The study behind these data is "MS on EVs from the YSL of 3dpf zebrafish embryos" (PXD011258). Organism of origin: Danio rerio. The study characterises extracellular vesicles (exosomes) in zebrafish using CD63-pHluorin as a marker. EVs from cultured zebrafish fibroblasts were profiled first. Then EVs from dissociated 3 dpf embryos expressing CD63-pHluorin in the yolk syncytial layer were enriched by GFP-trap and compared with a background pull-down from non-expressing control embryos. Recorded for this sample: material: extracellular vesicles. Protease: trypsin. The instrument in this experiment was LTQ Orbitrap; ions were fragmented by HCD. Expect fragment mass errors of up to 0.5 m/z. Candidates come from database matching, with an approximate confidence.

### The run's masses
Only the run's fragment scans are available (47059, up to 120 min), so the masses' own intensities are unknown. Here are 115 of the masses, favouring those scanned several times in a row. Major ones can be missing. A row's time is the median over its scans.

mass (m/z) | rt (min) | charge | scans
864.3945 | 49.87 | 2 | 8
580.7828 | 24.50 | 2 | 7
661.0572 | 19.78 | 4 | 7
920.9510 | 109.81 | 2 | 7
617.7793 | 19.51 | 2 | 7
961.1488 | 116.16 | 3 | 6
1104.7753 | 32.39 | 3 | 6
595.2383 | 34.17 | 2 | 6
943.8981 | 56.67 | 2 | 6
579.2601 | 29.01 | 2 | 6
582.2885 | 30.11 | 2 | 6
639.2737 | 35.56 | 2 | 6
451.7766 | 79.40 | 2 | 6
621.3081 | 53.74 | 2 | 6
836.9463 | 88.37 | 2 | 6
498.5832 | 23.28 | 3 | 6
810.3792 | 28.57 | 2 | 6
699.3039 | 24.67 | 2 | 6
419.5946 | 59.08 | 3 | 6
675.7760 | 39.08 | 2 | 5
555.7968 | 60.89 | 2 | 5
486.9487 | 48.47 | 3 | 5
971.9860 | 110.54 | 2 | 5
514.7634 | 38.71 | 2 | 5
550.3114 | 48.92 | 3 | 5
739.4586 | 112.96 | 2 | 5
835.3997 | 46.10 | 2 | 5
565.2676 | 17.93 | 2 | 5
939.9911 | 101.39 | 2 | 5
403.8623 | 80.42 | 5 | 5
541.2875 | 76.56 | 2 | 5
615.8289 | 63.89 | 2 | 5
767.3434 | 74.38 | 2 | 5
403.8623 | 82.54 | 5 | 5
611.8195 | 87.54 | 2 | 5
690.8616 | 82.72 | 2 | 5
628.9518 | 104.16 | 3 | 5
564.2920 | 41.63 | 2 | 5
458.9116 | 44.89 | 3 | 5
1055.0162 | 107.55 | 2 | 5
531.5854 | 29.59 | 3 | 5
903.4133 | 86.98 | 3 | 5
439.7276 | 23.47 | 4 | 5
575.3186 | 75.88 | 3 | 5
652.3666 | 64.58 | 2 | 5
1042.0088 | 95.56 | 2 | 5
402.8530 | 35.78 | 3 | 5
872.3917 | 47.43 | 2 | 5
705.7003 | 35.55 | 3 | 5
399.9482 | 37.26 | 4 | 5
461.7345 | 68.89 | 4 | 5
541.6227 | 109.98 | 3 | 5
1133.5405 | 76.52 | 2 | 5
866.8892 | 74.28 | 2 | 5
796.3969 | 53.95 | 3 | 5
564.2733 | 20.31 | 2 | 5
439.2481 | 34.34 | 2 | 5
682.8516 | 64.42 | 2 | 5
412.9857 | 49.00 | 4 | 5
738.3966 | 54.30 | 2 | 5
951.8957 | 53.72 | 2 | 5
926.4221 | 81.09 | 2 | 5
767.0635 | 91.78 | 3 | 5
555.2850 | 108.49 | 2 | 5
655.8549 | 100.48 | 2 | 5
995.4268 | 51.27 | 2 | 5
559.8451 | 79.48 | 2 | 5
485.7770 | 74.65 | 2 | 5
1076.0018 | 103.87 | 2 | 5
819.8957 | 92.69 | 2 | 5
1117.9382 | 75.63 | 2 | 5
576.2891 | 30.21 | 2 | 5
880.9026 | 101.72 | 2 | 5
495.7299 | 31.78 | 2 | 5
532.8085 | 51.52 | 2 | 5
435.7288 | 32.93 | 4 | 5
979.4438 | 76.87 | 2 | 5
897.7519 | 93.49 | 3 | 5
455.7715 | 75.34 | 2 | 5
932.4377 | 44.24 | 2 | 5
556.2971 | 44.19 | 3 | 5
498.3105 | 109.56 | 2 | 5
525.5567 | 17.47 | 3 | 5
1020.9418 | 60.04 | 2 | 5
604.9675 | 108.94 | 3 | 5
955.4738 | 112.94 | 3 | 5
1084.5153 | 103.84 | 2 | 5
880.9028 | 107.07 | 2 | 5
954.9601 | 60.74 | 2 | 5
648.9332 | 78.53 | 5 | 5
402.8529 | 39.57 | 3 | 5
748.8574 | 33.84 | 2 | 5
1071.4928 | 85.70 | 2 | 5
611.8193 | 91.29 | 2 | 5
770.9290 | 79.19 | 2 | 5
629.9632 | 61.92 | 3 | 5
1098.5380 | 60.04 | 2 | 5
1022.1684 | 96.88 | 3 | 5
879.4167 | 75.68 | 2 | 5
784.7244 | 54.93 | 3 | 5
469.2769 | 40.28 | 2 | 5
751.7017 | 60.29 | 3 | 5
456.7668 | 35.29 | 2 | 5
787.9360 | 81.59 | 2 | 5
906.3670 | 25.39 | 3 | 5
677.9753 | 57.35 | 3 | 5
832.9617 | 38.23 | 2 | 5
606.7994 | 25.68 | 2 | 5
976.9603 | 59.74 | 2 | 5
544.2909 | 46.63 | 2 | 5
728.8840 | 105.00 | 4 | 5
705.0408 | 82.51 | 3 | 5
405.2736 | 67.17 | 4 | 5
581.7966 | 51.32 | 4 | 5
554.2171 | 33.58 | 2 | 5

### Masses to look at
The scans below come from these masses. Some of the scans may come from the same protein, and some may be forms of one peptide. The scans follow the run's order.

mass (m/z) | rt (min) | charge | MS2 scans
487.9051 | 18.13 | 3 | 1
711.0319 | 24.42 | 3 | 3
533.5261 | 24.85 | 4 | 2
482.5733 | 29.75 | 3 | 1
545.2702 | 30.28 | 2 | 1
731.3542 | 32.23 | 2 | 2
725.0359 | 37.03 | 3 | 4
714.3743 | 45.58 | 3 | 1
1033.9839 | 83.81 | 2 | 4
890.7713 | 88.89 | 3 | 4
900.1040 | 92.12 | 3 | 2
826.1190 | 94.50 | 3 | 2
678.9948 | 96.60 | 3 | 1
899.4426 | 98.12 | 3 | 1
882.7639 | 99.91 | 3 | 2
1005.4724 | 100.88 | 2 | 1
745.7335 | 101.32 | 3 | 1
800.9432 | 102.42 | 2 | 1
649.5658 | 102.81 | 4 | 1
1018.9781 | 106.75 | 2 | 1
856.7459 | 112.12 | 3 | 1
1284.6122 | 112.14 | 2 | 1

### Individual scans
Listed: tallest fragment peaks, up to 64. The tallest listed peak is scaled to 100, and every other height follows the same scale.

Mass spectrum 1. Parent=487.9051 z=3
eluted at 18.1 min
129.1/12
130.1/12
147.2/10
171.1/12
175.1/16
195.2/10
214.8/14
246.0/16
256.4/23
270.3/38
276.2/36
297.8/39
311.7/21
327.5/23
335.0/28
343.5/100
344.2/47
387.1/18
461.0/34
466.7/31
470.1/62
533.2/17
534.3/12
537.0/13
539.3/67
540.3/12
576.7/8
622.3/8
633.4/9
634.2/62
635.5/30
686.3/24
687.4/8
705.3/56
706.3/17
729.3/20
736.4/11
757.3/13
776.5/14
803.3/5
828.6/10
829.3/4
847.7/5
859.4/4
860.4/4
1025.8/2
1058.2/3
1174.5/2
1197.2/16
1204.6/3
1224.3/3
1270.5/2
Matched peaks: 343.5 b5++, 539.3 b4, 634.2 y5, 705.3 y6, 270.3 b4++, 276.2 y2, 686.3 b5, 533.2 y4, 706.3 y6 isotope, 776.5 y7, 757.3 b6, 129.1 y1-H2O, 540.3 b4 isotope, 147.2 y1, 687.4 b5 isotope
Rank 1: [Delta:H(2)C(2)]-IRDQM[Oxidation]AATEQEK
Reliability: 0.85

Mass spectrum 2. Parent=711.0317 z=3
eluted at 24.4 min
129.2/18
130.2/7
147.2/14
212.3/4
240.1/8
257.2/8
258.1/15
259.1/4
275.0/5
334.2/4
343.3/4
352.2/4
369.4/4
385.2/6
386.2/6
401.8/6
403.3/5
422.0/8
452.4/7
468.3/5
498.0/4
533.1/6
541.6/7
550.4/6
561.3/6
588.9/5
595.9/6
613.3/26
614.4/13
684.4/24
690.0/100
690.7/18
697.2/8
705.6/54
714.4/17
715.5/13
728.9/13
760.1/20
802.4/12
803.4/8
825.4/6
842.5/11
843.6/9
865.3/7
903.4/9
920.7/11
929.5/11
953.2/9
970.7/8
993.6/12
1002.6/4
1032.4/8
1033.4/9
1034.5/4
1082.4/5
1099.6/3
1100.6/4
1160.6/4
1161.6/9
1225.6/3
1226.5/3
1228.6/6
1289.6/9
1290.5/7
Matched peaks: 613.3 y5, 760.1 b13++, 714.4 y6, 258.1 y2-NH3, 147.2 y1, 614.4 y5 isotope, 802.4 b7, 842.5 y7, 1289.6 b11, 903.4 b8, 422.0 y7++, 257.2 y2-H2O or b4++, 1032.4 b9, 803.4 b7 isotope, 1290.5 b11 isotope, 452.4 b8++, 1228.6 y10, 825.4 y7-NH3, 550.4 y9++, 386.2 y3-NH3, 401.8 b7++, 403.3 y3, 1160.6 b10, 1099.6 y9
Rank 1: IRDQM[Oxidation]AATEQEKTPLQQK
Reliability: 0.99

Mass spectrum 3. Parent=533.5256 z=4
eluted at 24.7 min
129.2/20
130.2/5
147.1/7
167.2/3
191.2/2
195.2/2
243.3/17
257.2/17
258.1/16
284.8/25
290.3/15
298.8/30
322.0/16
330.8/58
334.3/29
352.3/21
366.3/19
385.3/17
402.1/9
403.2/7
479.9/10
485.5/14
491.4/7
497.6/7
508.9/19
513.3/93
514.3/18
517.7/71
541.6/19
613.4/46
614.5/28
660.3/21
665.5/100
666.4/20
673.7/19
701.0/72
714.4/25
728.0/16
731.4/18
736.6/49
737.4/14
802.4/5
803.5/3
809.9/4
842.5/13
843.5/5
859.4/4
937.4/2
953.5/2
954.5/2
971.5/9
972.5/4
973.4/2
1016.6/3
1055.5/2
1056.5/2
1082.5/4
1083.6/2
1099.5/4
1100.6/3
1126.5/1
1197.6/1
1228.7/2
The same neutral mass as scan 2, in a different charge state and at about the same time. Recurring here: scan 2's b7, y1, y5, y6, y7, y9 and y10.
Matched peaks: 665.5 y11++, 513.3 b4, 701.0 y12++, 330.8 b5++, 736.6 y13++, 613.4 y5, 714.4 y6, 660.3 b5, 129.2 y1-H2O, 673.7 y17+++, 366.3 b6++, 731.4 b6, 514.3 b4 isotope, 257.2 b4++ or y2-H2O, 385.3 b3, 842.5 y7, 971.5 y8, 147.1 y1, 491.4 y13+++, 843.5 y7 isotope, 802.4 b7, 1099.5 y9, 972.5 y8 isotope, 1082.5 y9-NH3, 809.9 y14++, 1100.6 y9 isotope, 953.5 y8-H2O, 1228.7 y10, 1083.6 y9-NH3 isotope
Rank 1: IRDQM[Oxidation]AATEQEKTPLQQK
Reliability: 0.99

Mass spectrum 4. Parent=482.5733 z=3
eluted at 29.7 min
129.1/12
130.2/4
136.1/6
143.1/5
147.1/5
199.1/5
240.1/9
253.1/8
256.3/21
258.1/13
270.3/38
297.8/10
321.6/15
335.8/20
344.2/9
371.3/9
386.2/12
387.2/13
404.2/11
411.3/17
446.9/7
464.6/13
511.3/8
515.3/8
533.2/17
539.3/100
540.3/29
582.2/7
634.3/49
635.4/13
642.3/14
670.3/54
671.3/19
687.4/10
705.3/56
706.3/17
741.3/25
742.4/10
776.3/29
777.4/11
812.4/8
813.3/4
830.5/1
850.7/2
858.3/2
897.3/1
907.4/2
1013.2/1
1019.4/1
Compared with scan 1, the neutral mass is about 16.00 Da lighter. Shared peaks include that scan's b4, b4++, y1, y4, y5, y6 and y7. Shifted by that mass, divided by the ion's charge: that scan's b5 to 670.3, b5++ to 335.8, b6 to 741.3.
Matched peaks: 539.3 b4, 705.3 y6, 670.3 b5, 634.3 y5, 270.3 b4++, 776.3 y7, 540.3 b4 isotope, 741.3 b6, 335.8 b5++, 671.3 b5 isotope, 706.3 y6 isotope, 533.2 y4, 411.3 b3, 642.3 a5, 258.1 y2-H2O, 387.2 y3-NH3, 635.4 y5 isotope, 386.2 y3-H2O, 129.1 y1-H2O, 777.4 y7 isotope, 404.2 y3, 742.4 b6 isotope, 344.2 y6-H2O++, 371.3 b6++, 511.3 a4, 515.3 y4-H2O, 812.4 b7, 147.1 y1, 813.3 b7 isotope, 907.4 y8
Rank 1: [Delta:H(2)C(2)]-IRDQMAATEQEK
Reliability: 0.85

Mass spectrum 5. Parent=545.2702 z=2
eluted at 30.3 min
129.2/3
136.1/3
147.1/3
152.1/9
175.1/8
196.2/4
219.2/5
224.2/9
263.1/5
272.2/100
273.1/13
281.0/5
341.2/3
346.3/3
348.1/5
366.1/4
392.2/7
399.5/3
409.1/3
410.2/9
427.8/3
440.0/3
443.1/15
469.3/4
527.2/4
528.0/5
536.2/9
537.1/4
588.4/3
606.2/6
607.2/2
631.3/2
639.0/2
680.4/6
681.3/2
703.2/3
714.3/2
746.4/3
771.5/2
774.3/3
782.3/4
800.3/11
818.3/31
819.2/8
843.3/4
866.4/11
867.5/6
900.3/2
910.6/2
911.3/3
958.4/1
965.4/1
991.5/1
Matched peaks: 272.2 y2, 818.3 b7, 800.3 b7-H2O, 410.2 b3, 536.2 prec-H2O++, 152.1 a1, 175.1 y1, 819.2 b7 isotope, 392.2 b3-H2O, 680.4 y6, 606.2 b5, 281.0 b2, 263.1 b2-H2O, 588.4 b5-H2O, 703.2 b6, 910.6 y8, 607.2 b5 isotope, 681.3 y6 isotope
Rank 1: [Acetyl]-HTEPVPDPR
Reliability: 0.75

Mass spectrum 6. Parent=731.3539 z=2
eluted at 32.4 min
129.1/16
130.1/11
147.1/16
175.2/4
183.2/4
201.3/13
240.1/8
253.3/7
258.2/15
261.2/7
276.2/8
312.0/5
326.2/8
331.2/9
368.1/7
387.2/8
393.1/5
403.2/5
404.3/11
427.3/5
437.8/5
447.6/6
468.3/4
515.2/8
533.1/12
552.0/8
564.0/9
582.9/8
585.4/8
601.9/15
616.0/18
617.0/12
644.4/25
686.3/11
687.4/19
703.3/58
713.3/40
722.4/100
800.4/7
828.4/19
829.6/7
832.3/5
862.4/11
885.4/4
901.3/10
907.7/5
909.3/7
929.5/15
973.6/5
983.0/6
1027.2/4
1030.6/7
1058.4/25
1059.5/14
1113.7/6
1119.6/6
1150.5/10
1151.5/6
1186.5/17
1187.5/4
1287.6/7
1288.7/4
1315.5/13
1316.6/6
Compared with scan 4, the neutral mass is about 16.00 Da heavier. The peaks in common include scan 4's y1, y3 and y4. Shifted by that mass: scan 4's b3 to 427.3, b5 to 686.3, b7 to 828.4.
Matched peaks: 722.4 prec-H2O++, 1058.4 b9, 828.4 b7, 687.4 y6-H2O, 1186.5 b10, 129.1 y1-H2O, 147.1 y1, 258.2 y2-H2O, 929.5 b8, 1059.5 b9 isotope, 1315.5 b11, 533.1 y4, 686.3 b5, 404.3 y3, 1150.5 y10, 515.2 y4-H2O, 387.2 y3-NH3, 276.2 y2, 1030.6 a9, 800.4 a7, 1287.6 a11, 1316.6 b11 isotope, 1151.5 y10 isotope, 427.3 b3, 312.0 b2, 1187.5 b10 isotope
Rank 1: [Acetyl]-IRDQMAATEQEK
Reliability: 0.55

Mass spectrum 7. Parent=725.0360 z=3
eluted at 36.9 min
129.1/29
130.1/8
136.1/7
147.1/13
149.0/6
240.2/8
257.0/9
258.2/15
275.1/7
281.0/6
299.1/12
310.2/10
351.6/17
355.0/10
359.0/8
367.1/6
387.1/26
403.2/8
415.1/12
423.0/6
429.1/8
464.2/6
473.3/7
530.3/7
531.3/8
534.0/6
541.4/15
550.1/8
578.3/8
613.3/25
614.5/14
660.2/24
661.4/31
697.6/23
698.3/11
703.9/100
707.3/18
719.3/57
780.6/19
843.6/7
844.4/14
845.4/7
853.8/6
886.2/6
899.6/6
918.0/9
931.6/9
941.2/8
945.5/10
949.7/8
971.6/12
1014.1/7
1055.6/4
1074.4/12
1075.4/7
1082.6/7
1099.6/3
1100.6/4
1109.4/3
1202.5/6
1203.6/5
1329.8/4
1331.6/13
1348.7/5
Compared with scan 3, the neutral mass is about 42.01 Da heavier. Recurring here: scan 3's y1, y5, y8 and y9. Shifted by that mass, divided by the ion's charge: scan 3's b5++ to 351.6, b6++ to 387.1, b7 to 844.4.
Matched peaks: 719.3 prec-H2O+++, 387.1 b6++, 613.3 y5, 780.6 b13++, 351.6 b5++, 258.2 y2-NH3, 541.4 y9-H2O++, 844.4 b7, 147.1 y1, 1331.6 b11, 971.6 y8, 1074.4 b9, 945.5 b8, 931.6 y16++, 941.2 b16-H2O++, 403.2 y3, 550.1 y9++, 473.3 b8++, 275.1 y2, 845.4 b7 isotope, 1014.1 b17++, 1082.6 y9-NH3, 1075.4 b9 isotope, 1202.5 b10, 1203.6 b10 isotope, 1329.8 y11, 1099.6 y9
Rank 1: [Acetyl]-IRDQM[Oxidation]AATEQEKTPLQQK
Reliability: 0.55

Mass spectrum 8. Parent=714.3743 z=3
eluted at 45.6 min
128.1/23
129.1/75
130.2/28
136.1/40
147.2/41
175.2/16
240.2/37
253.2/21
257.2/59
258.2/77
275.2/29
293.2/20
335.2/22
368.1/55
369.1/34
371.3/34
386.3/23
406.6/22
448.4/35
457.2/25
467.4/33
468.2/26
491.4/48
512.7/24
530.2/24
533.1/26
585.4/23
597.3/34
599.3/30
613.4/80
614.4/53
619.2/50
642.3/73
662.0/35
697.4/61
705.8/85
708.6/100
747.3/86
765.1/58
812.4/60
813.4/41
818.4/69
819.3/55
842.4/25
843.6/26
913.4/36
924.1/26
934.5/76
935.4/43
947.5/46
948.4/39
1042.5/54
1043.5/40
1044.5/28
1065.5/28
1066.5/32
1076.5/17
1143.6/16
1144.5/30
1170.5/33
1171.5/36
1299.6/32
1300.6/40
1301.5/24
Matched peaks: -
Rank 1: none found

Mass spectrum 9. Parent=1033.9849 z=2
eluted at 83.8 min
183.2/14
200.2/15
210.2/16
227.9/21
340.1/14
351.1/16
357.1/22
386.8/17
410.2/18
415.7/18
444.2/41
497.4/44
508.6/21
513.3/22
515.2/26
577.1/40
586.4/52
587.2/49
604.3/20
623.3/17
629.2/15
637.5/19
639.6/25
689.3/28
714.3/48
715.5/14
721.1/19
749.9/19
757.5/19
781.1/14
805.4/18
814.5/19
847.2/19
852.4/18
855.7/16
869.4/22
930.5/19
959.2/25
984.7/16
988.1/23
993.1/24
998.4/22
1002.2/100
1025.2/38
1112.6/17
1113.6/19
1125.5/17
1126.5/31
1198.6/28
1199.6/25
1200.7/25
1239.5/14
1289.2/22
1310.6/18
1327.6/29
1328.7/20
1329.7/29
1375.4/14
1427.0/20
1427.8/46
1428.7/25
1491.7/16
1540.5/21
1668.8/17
Matched peaks: 444.2 b4, 577.1 y5, 1025.2 prec-H2O++, 1126.5 y9, 689.3 y6-NH3, 1198.6 b11, 515.2 b5, 1199.6 b11 isotope, 869.4 y7, 998.4 y8, 357.1 b3, 757.5 b7, 1310.6 y11, 852.4 y7-NH3, 351.1 y3, 210.2 b2-H2O, 200.2 a2, 340.1 b3-NH3, 1239.5 y10
Rank 1: [Acetyl]-NAESAIEALKEYEPEM[Oxidation]GK
Reliability: 0.85

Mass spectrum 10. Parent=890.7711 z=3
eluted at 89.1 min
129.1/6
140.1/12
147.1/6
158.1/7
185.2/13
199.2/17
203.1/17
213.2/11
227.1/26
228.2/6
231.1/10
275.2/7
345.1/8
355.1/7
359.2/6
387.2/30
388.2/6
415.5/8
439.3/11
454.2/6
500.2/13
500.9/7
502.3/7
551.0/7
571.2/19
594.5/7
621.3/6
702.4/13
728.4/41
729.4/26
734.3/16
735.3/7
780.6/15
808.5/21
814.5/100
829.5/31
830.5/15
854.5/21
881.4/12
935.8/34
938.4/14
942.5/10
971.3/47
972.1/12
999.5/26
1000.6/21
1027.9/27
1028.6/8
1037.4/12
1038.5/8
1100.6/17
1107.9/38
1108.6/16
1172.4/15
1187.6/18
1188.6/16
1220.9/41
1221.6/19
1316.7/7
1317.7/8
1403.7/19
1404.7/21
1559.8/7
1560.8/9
Matched peaks: 814.5 y22+++, 971.3 y18++, 1220.9 y22++, 728.4 y6, 1107.9 y20++, 935.8 y17++, 829.5 y7, 1027.9 y19++, 999.5 y9, 1404.7 y13 isotope, 1403.7 y13, 1187.6 y11, 203.1 a2, 1100.6 y10, 1188.6 y11 isotope, 1172.4 y21++, 780.6 y15++, 830.5 y7 isotope, 500.2 y9++, 702.4 y13++, 942.5 y8, 231.1 b2, 415.5 y7++, 1559.8 y15, 275.2 y2, 1316.7 y12, 594.5 y11++, 502.3 y4, 551.0 y10++, 147.1 y1, 129.1 y1-H2O
Rank 1: ETPEC[Carbamidomethyl]LAYFGVSESTGLTPEQVKK
Reliability: 0.99

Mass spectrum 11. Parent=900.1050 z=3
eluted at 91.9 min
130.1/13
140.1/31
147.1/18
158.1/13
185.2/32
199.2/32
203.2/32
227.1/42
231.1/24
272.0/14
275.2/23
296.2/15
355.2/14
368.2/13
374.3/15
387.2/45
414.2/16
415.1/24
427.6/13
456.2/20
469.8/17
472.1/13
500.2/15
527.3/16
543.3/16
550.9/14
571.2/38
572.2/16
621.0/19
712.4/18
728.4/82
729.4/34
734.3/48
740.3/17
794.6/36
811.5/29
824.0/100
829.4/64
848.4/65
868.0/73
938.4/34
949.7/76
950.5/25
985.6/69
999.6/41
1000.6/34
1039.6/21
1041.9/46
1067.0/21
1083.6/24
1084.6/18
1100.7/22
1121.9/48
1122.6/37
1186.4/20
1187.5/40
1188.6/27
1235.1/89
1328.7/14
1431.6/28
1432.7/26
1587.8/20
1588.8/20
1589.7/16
Against scan 10, this peptide measures about 28.00 Da heavier. Recurring here: that scan's y6, y7, y7++, y9, y9++, y10, y10++ and y11. Moved by the same mass, divided by the ion's charge: scan 10's y13 to 1431.6, y15 to 1587.8, y15++ to 794.6, y17++ to 949.7, y19++ to 1041.9.
Matched peaks: 1235.1 y22++, 728.4 y6, 949.7 y17++, 868.0 y16++, 829.4 y7, 1121.9 y20++, 1041.9 y19++, 999.6 y9, 1187.5 y11, 794.6 y15++, 729.4 y6 isotope, 203.2 a2, 811.5 y7-H2O, 1431.6 y13, 1188.6 y11 isotope, 1432.7 y13 isotope, 1083.6 y10-NH3 or a9, 415.1 y7++, 231.1 b2, 275.2 y2, 1100.7 y10, 1588.8 y15 isotope, 1186.4 y21++, 1587.8 y15, 147.1 y1, 500.2 y9++, 374.3 y3, 550.9 y10++, 472.1 y8++ or y13-H2O+++, 130.1 y1-NH3
Rank 1: ETPEC[Carbamidomethyl]LAYFGVS[Formyl]ESTGLTPEQVKK
Reliability: 0.75
Also possible: ETPEC[Carbamidomethyl]LAYFGVSES[Formyl]TGLTPEQVKK 0.10
Positional isomers that this scan does not fully resolve.

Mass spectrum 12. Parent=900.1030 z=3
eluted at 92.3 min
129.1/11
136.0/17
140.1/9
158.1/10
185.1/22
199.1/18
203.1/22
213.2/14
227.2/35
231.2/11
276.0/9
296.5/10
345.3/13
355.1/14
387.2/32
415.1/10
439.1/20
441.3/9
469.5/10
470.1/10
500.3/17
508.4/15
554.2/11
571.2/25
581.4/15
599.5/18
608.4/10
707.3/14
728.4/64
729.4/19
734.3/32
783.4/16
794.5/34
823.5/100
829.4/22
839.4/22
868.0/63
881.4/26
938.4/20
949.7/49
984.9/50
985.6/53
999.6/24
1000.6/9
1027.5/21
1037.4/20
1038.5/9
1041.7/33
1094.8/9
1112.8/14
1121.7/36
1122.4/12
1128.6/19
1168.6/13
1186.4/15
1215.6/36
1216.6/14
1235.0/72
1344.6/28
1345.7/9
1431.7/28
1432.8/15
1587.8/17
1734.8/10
Relative to scan 10, this peptide measures about 28.00 Da heavier. The peaks in common include scan 10's b2, y6, y7, y7++, y9 and y9++. Moved by the same mass, divided by the ion's charge: scan 10's y10 to 1128.6, y11 to 1215.6, y11++ to 608.4, y12 to 1344.6, y13 to 1431.7.
Matched peaks: 823.5 y22+++, 1235.0 y22++, 728.4 y6, 868.0 y16++, 984.9 y18++, 949.7 y17++, 1121.7 y20++, 1215.6 y11, 794.5 y15++, 1041.7 y19++, 1431.7 y13, 1344.6 y12, 999.6 y9, 203.1 a2, 829.4 y7, 439.1 b4-H2O, 729.4 y6 isotope, 1128.6 y10, 1587.8 y15, 500.3 y9++, 136.0 immonium Y, 1432.8 y13 isotope, 1186.4 y21++, 1216.6 y11 isotope, 1168.6 b10, 129.1 y1-H2O, 231.2 b2, 608.4 y11++, 1734.8 y16, 415.1 y7++, 1000.6 y9 isotope, 1345.7 y12 isotope
Rank 1: ETPEC[Carbamidomethyl]LAYFGVSEST[Formyl]GLTPEQVKK
Reliability: 0.75
Also possible: ETPEC[Carbamidomethyl]LAYFGVSES[Formyl]TGLTPEQVKK 0.10
Positional isomers that this scan does not fully resolve.

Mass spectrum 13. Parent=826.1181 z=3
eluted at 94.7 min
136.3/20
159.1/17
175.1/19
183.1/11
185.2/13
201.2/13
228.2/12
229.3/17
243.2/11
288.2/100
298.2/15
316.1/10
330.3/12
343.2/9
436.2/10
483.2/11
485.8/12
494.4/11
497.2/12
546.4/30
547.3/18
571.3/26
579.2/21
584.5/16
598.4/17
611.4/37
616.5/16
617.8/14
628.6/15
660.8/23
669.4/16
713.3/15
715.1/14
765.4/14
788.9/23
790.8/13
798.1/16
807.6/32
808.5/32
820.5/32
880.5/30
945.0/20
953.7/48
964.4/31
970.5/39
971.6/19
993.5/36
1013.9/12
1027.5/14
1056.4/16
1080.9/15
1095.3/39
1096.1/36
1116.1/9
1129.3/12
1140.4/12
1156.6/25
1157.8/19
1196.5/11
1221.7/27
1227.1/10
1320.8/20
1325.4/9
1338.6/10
Matched peaks: -
Rank 1: unassigned

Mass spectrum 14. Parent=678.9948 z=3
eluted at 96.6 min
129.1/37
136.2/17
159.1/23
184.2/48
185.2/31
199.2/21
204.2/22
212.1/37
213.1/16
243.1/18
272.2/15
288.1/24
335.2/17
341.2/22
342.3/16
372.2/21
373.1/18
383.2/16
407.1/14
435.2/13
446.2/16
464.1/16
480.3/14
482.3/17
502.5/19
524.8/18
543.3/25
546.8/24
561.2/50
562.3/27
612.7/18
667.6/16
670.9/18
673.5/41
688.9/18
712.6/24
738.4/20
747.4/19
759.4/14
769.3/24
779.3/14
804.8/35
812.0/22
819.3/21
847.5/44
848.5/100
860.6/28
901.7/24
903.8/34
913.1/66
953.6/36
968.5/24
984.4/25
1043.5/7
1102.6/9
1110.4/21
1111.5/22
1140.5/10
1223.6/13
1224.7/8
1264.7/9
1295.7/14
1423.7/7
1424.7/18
Matched peaks: 561.2 y5, 184.2 a2, 673.5 b12++, 212.1 b2, 129.1 y1-H2O, 804.8 y14++, 543.3 y5-H2O, 712.6 y12++, 769.3 y13++, 546.8 y9-H2O++, 204.2 y2, 341.2 b3, 1110.4 y9, 612.7 y10++, 136.2 immonium Y, 335.2 y3, 464.1 y4, 446.2 y4-H2O, 1223.6 y10, 1224.7 y10 isotope, 1423.7 y12
Rank 1: [Delta:H(2)C(2)]-NAESAIEALKEYEPEMGK
Reliability: 0.85

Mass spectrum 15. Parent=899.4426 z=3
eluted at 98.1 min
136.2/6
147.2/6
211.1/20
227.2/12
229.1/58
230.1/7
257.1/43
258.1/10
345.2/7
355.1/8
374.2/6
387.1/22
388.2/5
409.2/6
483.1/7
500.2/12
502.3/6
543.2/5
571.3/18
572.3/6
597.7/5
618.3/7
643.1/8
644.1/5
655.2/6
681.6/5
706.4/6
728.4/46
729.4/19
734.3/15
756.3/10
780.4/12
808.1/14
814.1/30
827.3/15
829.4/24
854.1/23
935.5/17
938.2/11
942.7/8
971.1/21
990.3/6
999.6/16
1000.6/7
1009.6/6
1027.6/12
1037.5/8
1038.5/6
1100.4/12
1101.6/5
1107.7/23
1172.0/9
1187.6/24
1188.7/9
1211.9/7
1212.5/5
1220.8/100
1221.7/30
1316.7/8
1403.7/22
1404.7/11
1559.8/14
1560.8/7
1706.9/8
Compared with scan 10, the neutral mass is about 26.01 Da heavier. The peaks in common include that scan's y15++, y17++, y18++, y19++, y20++, y21++, y22++ and y22+++. Shifted by that mass: scan 10's b2 to 257.1.
Matched peaks: 1220.8 y22++, 229.1 a2, 728.4 y6, 257.1 b2, 814.1 y22+++, 1187.6 y11, 829.4 y7, 854.1 y16++, 1107.7 y20++, 1403.7 y13, 971.1 y18++, 729.4 y6 isotope, 935.5 y17++, 999.6 y9, 827.3 b7, 1559.8 y15, 1027.6 y19++, 1100.4 y10, 500.2 y9++, 780.4 y15++, 1404.7 y13 isotope, 756.3 b6, 1188.7 y11 isotope, 1172.0 y21++, 942.7 y8, 1316.7 y12, 1706.9 y16, 1560.8 y15 isotope, 1000.6 y9 isotope, 483.1 b4, 147.2 y1, 990.3 b8, 136.2 immonium Y, 502.3 y4, 374.2 y3, 1101.6 y10 isotope, 597.7 b10++
Rank 1: [Delta:H(2)C(2)]-ETPEC[Carbamidomethyl]LAYFGVSESTGLTPEQVKK
Reliability: 0.85

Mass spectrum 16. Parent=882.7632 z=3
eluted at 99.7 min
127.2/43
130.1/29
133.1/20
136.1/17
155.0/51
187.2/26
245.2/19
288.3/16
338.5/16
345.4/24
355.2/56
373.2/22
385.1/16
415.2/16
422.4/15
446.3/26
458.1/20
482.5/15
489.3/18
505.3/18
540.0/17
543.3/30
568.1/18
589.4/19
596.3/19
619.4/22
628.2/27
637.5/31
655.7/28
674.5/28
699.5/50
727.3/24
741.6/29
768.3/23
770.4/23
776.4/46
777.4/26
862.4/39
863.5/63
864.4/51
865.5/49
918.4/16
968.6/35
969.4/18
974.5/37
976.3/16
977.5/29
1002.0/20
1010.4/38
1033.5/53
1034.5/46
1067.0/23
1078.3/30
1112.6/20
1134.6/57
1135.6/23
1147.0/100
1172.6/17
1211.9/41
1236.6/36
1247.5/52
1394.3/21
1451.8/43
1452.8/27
Matched peaks: 1147.0 y20++, 863.5 y7, 1134.6 y10, 355.2 b4, 1033.5 y9, 155.0 b2, 776.4 y6, 127.2 a2, 1451.8 y13, 862.4 b8, 1010.4 y18++, 974.5 y17++, 130.1 y1-NH3, 628.2 b6, 1452.8 y13 isotope, 777.4 y6 isotope, 1067.0 y19++, 1135.6 y10 isotope, 568.1 y10++, 136.1 immonium Y, 422.4 y3
Rank 1: GPAEC[Carbamidomethyl]LAYFSVSETTGLSPEQFKK
Reliability: 0.99

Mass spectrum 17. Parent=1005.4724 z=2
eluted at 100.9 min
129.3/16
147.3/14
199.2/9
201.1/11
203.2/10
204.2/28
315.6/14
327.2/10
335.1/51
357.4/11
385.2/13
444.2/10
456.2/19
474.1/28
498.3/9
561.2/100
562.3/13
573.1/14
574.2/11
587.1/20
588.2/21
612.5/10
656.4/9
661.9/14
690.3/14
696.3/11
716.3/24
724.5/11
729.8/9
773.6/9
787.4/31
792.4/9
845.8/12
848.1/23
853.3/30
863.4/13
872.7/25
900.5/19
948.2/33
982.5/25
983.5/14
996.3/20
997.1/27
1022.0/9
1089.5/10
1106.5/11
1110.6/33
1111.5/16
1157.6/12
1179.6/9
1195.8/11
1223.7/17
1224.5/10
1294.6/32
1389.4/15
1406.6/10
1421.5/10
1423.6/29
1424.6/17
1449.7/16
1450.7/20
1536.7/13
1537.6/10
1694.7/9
Compared with scan 14, the neutral mass is about 25.03 Da lighter. Shared peaks include that scan's y2, y3, y5, y9, y10, y10++ and y12.
Matched peaks: 561.2 y5, 335.1 y3, 948.2 y17++, 1110.6 y9, 1294.6 y11, 787.4 b8, 853.3 y7, 1423.6 y12, 204.2 y2, 474.1 b5, 982.5 y8, 716.3 b7, 848.1 y15++, 996.3 prec-H2O++, 587.1 b6, 456.2 b5-H2O, 900.5 b9, 1424.6 y12 isotope, 1223.7 y10, 1449.7 b13, 1111.5 y9 isotope, 690.3 y6, 983.5 y8 isotope, 147.3 y1, 562.3 y5 isotope, 385.2 b4-H2O, 1536.7 y13, 1157.6 b11, 612.5 y10++, 1537.6 y13 isotope, 1406.6 y12-NH3, 1224.5 y10 isotope, 1694.7 y15
Rank 1: N[Deamidated]AESAIEALKEYEPEMGK
Reliability: 0.98

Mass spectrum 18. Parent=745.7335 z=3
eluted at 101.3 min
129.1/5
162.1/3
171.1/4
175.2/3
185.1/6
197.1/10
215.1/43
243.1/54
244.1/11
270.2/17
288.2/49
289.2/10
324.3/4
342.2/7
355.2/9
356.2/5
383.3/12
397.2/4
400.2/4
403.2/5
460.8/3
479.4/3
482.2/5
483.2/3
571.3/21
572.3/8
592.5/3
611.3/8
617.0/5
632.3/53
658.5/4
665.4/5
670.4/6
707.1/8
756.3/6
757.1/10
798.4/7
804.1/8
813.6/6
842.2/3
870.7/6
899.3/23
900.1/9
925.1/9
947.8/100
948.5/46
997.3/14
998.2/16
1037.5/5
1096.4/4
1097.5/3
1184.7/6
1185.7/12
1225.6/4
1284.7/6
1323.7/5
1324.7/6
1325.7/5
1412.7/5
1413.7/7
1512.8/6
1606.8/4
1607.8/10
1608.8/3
Matched peaks: -
Rank 1: not identified

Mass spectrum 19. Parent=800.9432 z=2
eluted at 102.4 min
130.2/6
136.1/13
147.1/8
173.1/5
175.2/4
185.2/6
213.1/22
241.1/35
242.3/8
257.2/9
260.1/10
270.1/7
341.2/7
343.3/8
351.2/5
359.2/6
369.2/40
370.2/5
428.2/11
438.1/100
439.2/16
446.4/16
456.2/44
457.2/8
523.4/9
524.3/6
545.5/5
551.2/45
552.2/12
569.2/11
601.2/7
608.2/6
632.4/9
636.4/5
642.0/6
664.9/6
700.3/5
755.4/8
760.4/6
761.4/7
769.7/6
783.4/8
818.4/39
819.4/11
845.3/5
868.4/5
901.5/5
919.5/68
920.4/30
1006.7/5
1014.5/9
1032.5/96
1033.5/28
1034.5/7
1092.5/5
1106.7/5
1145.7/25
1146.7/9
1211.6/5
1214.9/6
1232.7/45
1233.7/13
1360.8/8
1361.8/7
Matched peaks: 438.1 b4-H2O, 1032.5 y10, 919.5 y9, 551.2 b5-H2O, 1232.7 y12, 456.2 b4, 369.2 b3, 818.4 y8, 241.1 b2, 920.4 y9 isotope, 1033.5 y10 isotope, 1145.7 y11, 213.1 a2, 446.4 y4, 1233.7 y12 isotope, 569.2 b5, 819.4 y8 isotope, 428.2 y4-H2O or a4, 260.1 y2, 1014.5 y10-H2O, 1146.7 y11 isotope, 632.4 y6, 457.2 b4 isotope, 147.1 y1, 783.4 b7, 755.4 a7, 1360.8 y13, 1361.8 y13 isotope, 761.4 y7, 359.2 y3, 130.2 y1-NH3, 351.2 b3-H2O, 545.5 y5, 901.5 y9-H2O, 370.2 b3 isotope
Rank 1: [Delta:H(2)C(2)]-VDQSILTGESVSVLK
Reliability: 0.45
Also possible: [Delta:H(2)C(2)]-VDQSILTGESVSVIK 0.45
The I/L forms fit the peaks equally well.

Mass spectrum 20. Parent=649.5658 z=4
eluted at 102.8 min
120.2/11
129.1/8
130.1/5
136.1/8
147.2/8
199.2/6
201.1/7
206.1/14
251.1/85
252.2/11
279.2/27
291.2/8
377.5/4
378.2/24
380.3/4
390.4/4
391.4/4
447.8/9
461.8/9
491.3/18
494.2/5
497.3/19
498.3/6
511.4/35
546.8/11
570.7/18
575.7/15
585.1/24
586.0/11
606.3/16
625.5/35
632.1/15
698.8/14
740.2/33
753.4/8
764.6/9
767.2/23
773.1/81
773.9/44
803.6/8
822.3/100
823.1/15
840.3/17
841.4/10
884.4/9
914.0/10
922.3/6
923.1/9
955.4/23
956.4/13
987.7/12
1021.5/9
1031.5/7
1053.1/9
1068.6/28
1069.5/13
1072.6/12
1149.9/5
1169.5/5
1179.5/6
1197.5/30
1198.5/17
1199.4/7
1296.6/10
Matched peaks: 822.3 y22+++, 251.1 a2, 773.1 y21+++, 740.2 y20+++ or b19+++, 1197.5 y11, 1068.6 y10, 279.2 b2, 378.2 y4 or b3, 955.4 y9, 491.3 y5 or b4, 1198.5 y11 isotope, 840.3 y8, 606.3 y6 or b5, 1069.5 y10 isotope, 956.4 y9 isotope, 120.2 immonium F, 1296.6 y12, 841.4 y8 isotope, 764.6 b13++, 1053.1 y19++ or b18++, 147.2 y1, 753.4 y7, 803.6 y15++, 129.1 y1-H2O, 291.2 y3, 1179.5 y11-H2O, 377.5 y7++
Rank 1: MFVIDRIDGDHVELDSFDISGSK
Reliability: 0.99

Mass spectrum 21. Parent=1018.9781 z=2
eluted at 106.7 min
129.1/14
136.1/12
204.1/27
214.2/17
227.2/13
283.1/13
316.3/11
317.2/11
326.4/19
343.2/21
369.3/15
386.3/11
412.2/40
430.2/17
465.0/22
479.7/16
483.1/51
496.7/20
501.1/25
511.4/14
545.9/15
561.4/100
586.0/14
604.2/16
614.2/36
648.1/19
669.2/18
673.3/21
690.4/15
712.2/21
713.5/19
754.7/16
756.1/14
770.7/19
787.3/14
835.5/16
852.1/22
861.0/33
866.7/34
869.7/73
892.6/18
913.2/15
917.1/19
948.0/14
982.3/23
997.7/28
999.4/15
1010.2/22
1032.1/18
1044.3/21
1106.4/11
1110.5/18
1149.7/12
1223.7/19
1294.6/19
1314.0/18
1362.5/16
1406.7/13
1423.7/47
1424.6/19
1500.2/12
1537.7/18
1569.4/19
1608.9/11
Against scan 14, the neutral mass is about 1.98 Da heavier. Recurring here: scan 14's y2, y5, y9, y10, y12 and y12++.
Matched peaks: 561.4 y5, 483.1 b5-H2O, 1423.7 y12, 412.2 b4-H2O, 614.2 b6, 204.1 y2, 501.1 b5, 982.3 y8, 1010.2 prec-H2O++, 852.1 b15++, 343.2 b3, 712.2 y12++, 673.3 y6-NH3, 1223.7 y10, 1424.6 y12 isotope, 1294.6 y11, 648.1 y11++, 1110.5 y9, 430.2 b4, 214.2 b2, 690.4 y6, 948.0 y17++, 129.1 y1-H2O, 1406.7 y12-NH3, 136.1 immonium Y
Rank 1: [Formyl]-NAESAIEALKEYEPEMGK
Reliability: 0.90

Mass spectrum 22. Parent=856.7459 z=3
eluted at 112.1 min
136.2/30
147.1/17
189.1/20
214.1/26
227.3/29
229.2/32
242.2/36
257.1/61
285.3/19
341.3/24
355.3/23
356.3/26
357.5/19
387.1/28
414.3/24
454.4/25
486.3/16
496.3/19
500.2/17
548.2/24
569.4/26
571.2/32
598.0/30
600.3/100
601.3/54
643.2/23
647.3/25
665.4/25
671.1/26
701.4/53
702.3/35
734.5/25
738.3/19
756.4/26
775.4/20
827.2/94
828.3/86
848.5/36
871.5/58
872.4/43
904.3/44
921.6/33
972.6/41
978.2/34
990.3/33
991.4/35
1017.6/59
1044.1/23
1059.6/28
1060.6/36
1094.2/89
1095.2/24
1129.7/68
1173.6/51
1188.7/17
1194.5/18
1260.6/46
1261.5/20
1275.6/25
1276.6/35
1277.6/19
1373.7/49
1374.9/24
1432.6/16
Compared with scan 15, the neutral mass is about 128.09 Da lighter. Recurring here: scan 15's b2, b6, b7, b8 and y1. Shifted by that mass: scan 15's y6 to 600.3 (y5 here), y7 to 701.4 (y6 here), y9 to 871.5 (y8 here), y10 to 972.6 (y9 here), y11 to 1059.6 (y10 here).
Matched peaks: 600.3 y5, 827.2 b7, 257.1 b2, 871.5 y8, 701.4 y6, 972.6 y9, 990.3 b8, 136.2 immonium Y, 1059.6 y10, 569.4 b9++, 356.3 y3-H2O, 756.4 b6, 1275.6 y12, 647.3 b11++, 414.3 b7++, 643.2 b5, 738.3 b6-H2O, 1194.5 b10, 1188.7 y11, 147.1 y1, 486.3 y4-NH3
Rank 1: [Delta:H(2)C(2)]-ETPEC[Carbamidomethyl]LAYFGVSESTGLTPEQVK
Reliability: 0.70

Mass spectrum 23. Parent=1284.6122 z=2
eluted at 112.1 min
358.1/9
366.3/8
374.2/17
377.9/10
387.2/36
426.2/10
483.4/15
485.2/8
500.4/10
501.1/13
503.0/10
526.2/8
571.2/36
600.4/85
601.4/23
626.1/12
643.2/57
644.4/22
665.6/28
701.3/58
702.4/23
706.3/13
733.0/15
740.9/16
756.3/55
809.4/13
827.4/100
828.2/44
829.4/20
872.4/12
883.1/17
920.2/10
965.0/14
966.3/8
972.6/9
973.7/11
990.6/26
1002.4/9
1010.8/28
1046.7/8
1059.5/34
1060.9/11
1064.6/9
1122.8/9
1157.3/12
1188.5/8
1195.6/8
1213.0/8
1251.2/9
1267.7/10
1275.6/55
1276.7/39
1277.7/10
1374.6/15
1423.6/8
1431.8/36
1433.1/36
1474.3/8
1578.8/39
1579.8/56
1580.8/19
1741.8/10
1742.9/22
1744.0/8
Compared with scan 15, the neutral mass is about 128.10 Da lighter. Recurring here: scan 15's b6 and b7. Moved by the same mass: scan 15's y4 to 374.2 (y3 here), y6 to 600.4 (y5 here), y7 to 701.3 (y6 here), y10 to 972.6 (y9 here), y11 to 1059.5 (y10 here).
Matched peaks: 827.4 b7, 600.4 y5, 701.3 y6, 643.2 b5, 756.3 b6, 828.2 b7 isotope, 1578.8 y15, 1431.8 y14, 1059.5 y10, 702.4 y6 isotope, 601.4 y5 isotope, 644.4 b5 isotope, 374.2 y3, 1374.6 y13, 809.4 b7-H2O, 1741.8 y16, 972.6 y9, 1188.5 y11, 485.2 y4-H2O
Rank 1: [Delta:H(2)C(2)]-ETPEC[Carbamidomethyl]LAYFGVSESTGLTPEQVK
Reliability: 0.90

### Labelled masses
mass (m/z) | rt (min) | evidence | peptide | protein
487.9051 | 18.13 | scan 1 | [Delta:H(2)C(2)]-IRDQM[Oxidation]AATEQEK | atp2a1
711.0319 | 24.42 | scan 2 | IRDQM[Oxidation]AATEQEKTPLQQK | atp2a1
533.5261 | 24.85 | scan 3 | IRDQM[Oxidation]AATEQEKTPLQQK | atp2a1
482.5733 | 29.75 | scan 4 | [Delta:H(2)C(2)]-IRDQMAATEQEK | atp2a1
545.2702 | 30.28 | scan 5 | [Acetyl]-HTEPVPDPR (uncertain) | a variant or close relative of atp2a1, if the peptide is right
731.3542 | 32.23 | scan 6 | [Acetyl]-IRDQMAATEQEK (uncertain) | atp2a1, if the peptide is right
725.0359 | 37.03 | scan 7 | [Acetyl]-IRDQM[Oxidation]AATEQEKTPLQQK (uncertain) | atp2a1, if the peptide is right
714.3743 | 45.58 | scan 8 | unknown | -
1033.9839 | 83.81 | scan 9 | [Acetyl]-NAESAIEALKEYEPEM[Oxidation]GK | atp2a1
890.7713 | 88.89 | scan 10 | ETPEC[Carbamidomethyl]LAYFGVSESTGLTPEQVKK | atp2a1
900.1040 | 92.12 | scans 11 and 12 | ETPEC[Carbamidomethyl]LAYFGVSEST[Formyl]GLTPEQVKK (site uncertain) | atp2a1
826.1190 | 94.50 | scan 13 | unknown | -
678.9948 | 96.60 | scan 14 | [Delta:H(2)C(2)]-NAESAIEALKEYEPEMGK | atp2a1
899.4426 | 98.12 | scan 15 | [Delta:H(2)C(2)]-ETPEC[Carbamidomethyl]LAYFGVSESTGLTPEQVKK | atp2a1
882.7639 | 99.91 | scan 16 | GPAEC[Carbamidomethyl]LAYFSVSETTGLSPEQFKK | a variant or close relative of atp2a1
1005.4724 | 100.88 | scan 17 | N[Deamidated]AESAIEALKEYEPEMGK | atp2a1
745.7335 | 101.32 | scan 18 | unknown | -
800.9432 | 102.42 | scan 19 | [Delta:H(2)C(2)]-VDQSILTGESVSVLK (I or L uncertain) | atp2a1
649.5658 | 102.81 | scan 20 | MFVIDRIDGDHVELDSFDISGSK | a variant or close relative of atp2a1
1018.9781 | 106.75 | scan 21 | [Formyl]-NAESAIEALKEYEPEMGK | atp2a1
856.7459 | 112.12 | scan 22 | [Delta:H(2)C(2)]-ETPEC[Carbamidomethyl]LAYFGVSESTGLTPEQVK (uncertain) | atp2a1, if the peptide is right
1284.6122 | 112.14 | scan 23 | [Delta:H(2)C(2)]-ETPEC[Carbamidomethyl]LAYFGVSESTGLTPEQVK | atp2a1

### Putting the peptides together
- Scans 1, 2, 3, 4, 9, 10, 11, 12, 14, 15, 16, 17, 19, 20, 21 and 23: 8 peptides of Calcium-transporting ATPase (atp2a1, Q642Z0) or of its close relatives. Scans 5, 6, 7 and 22 may belong here too.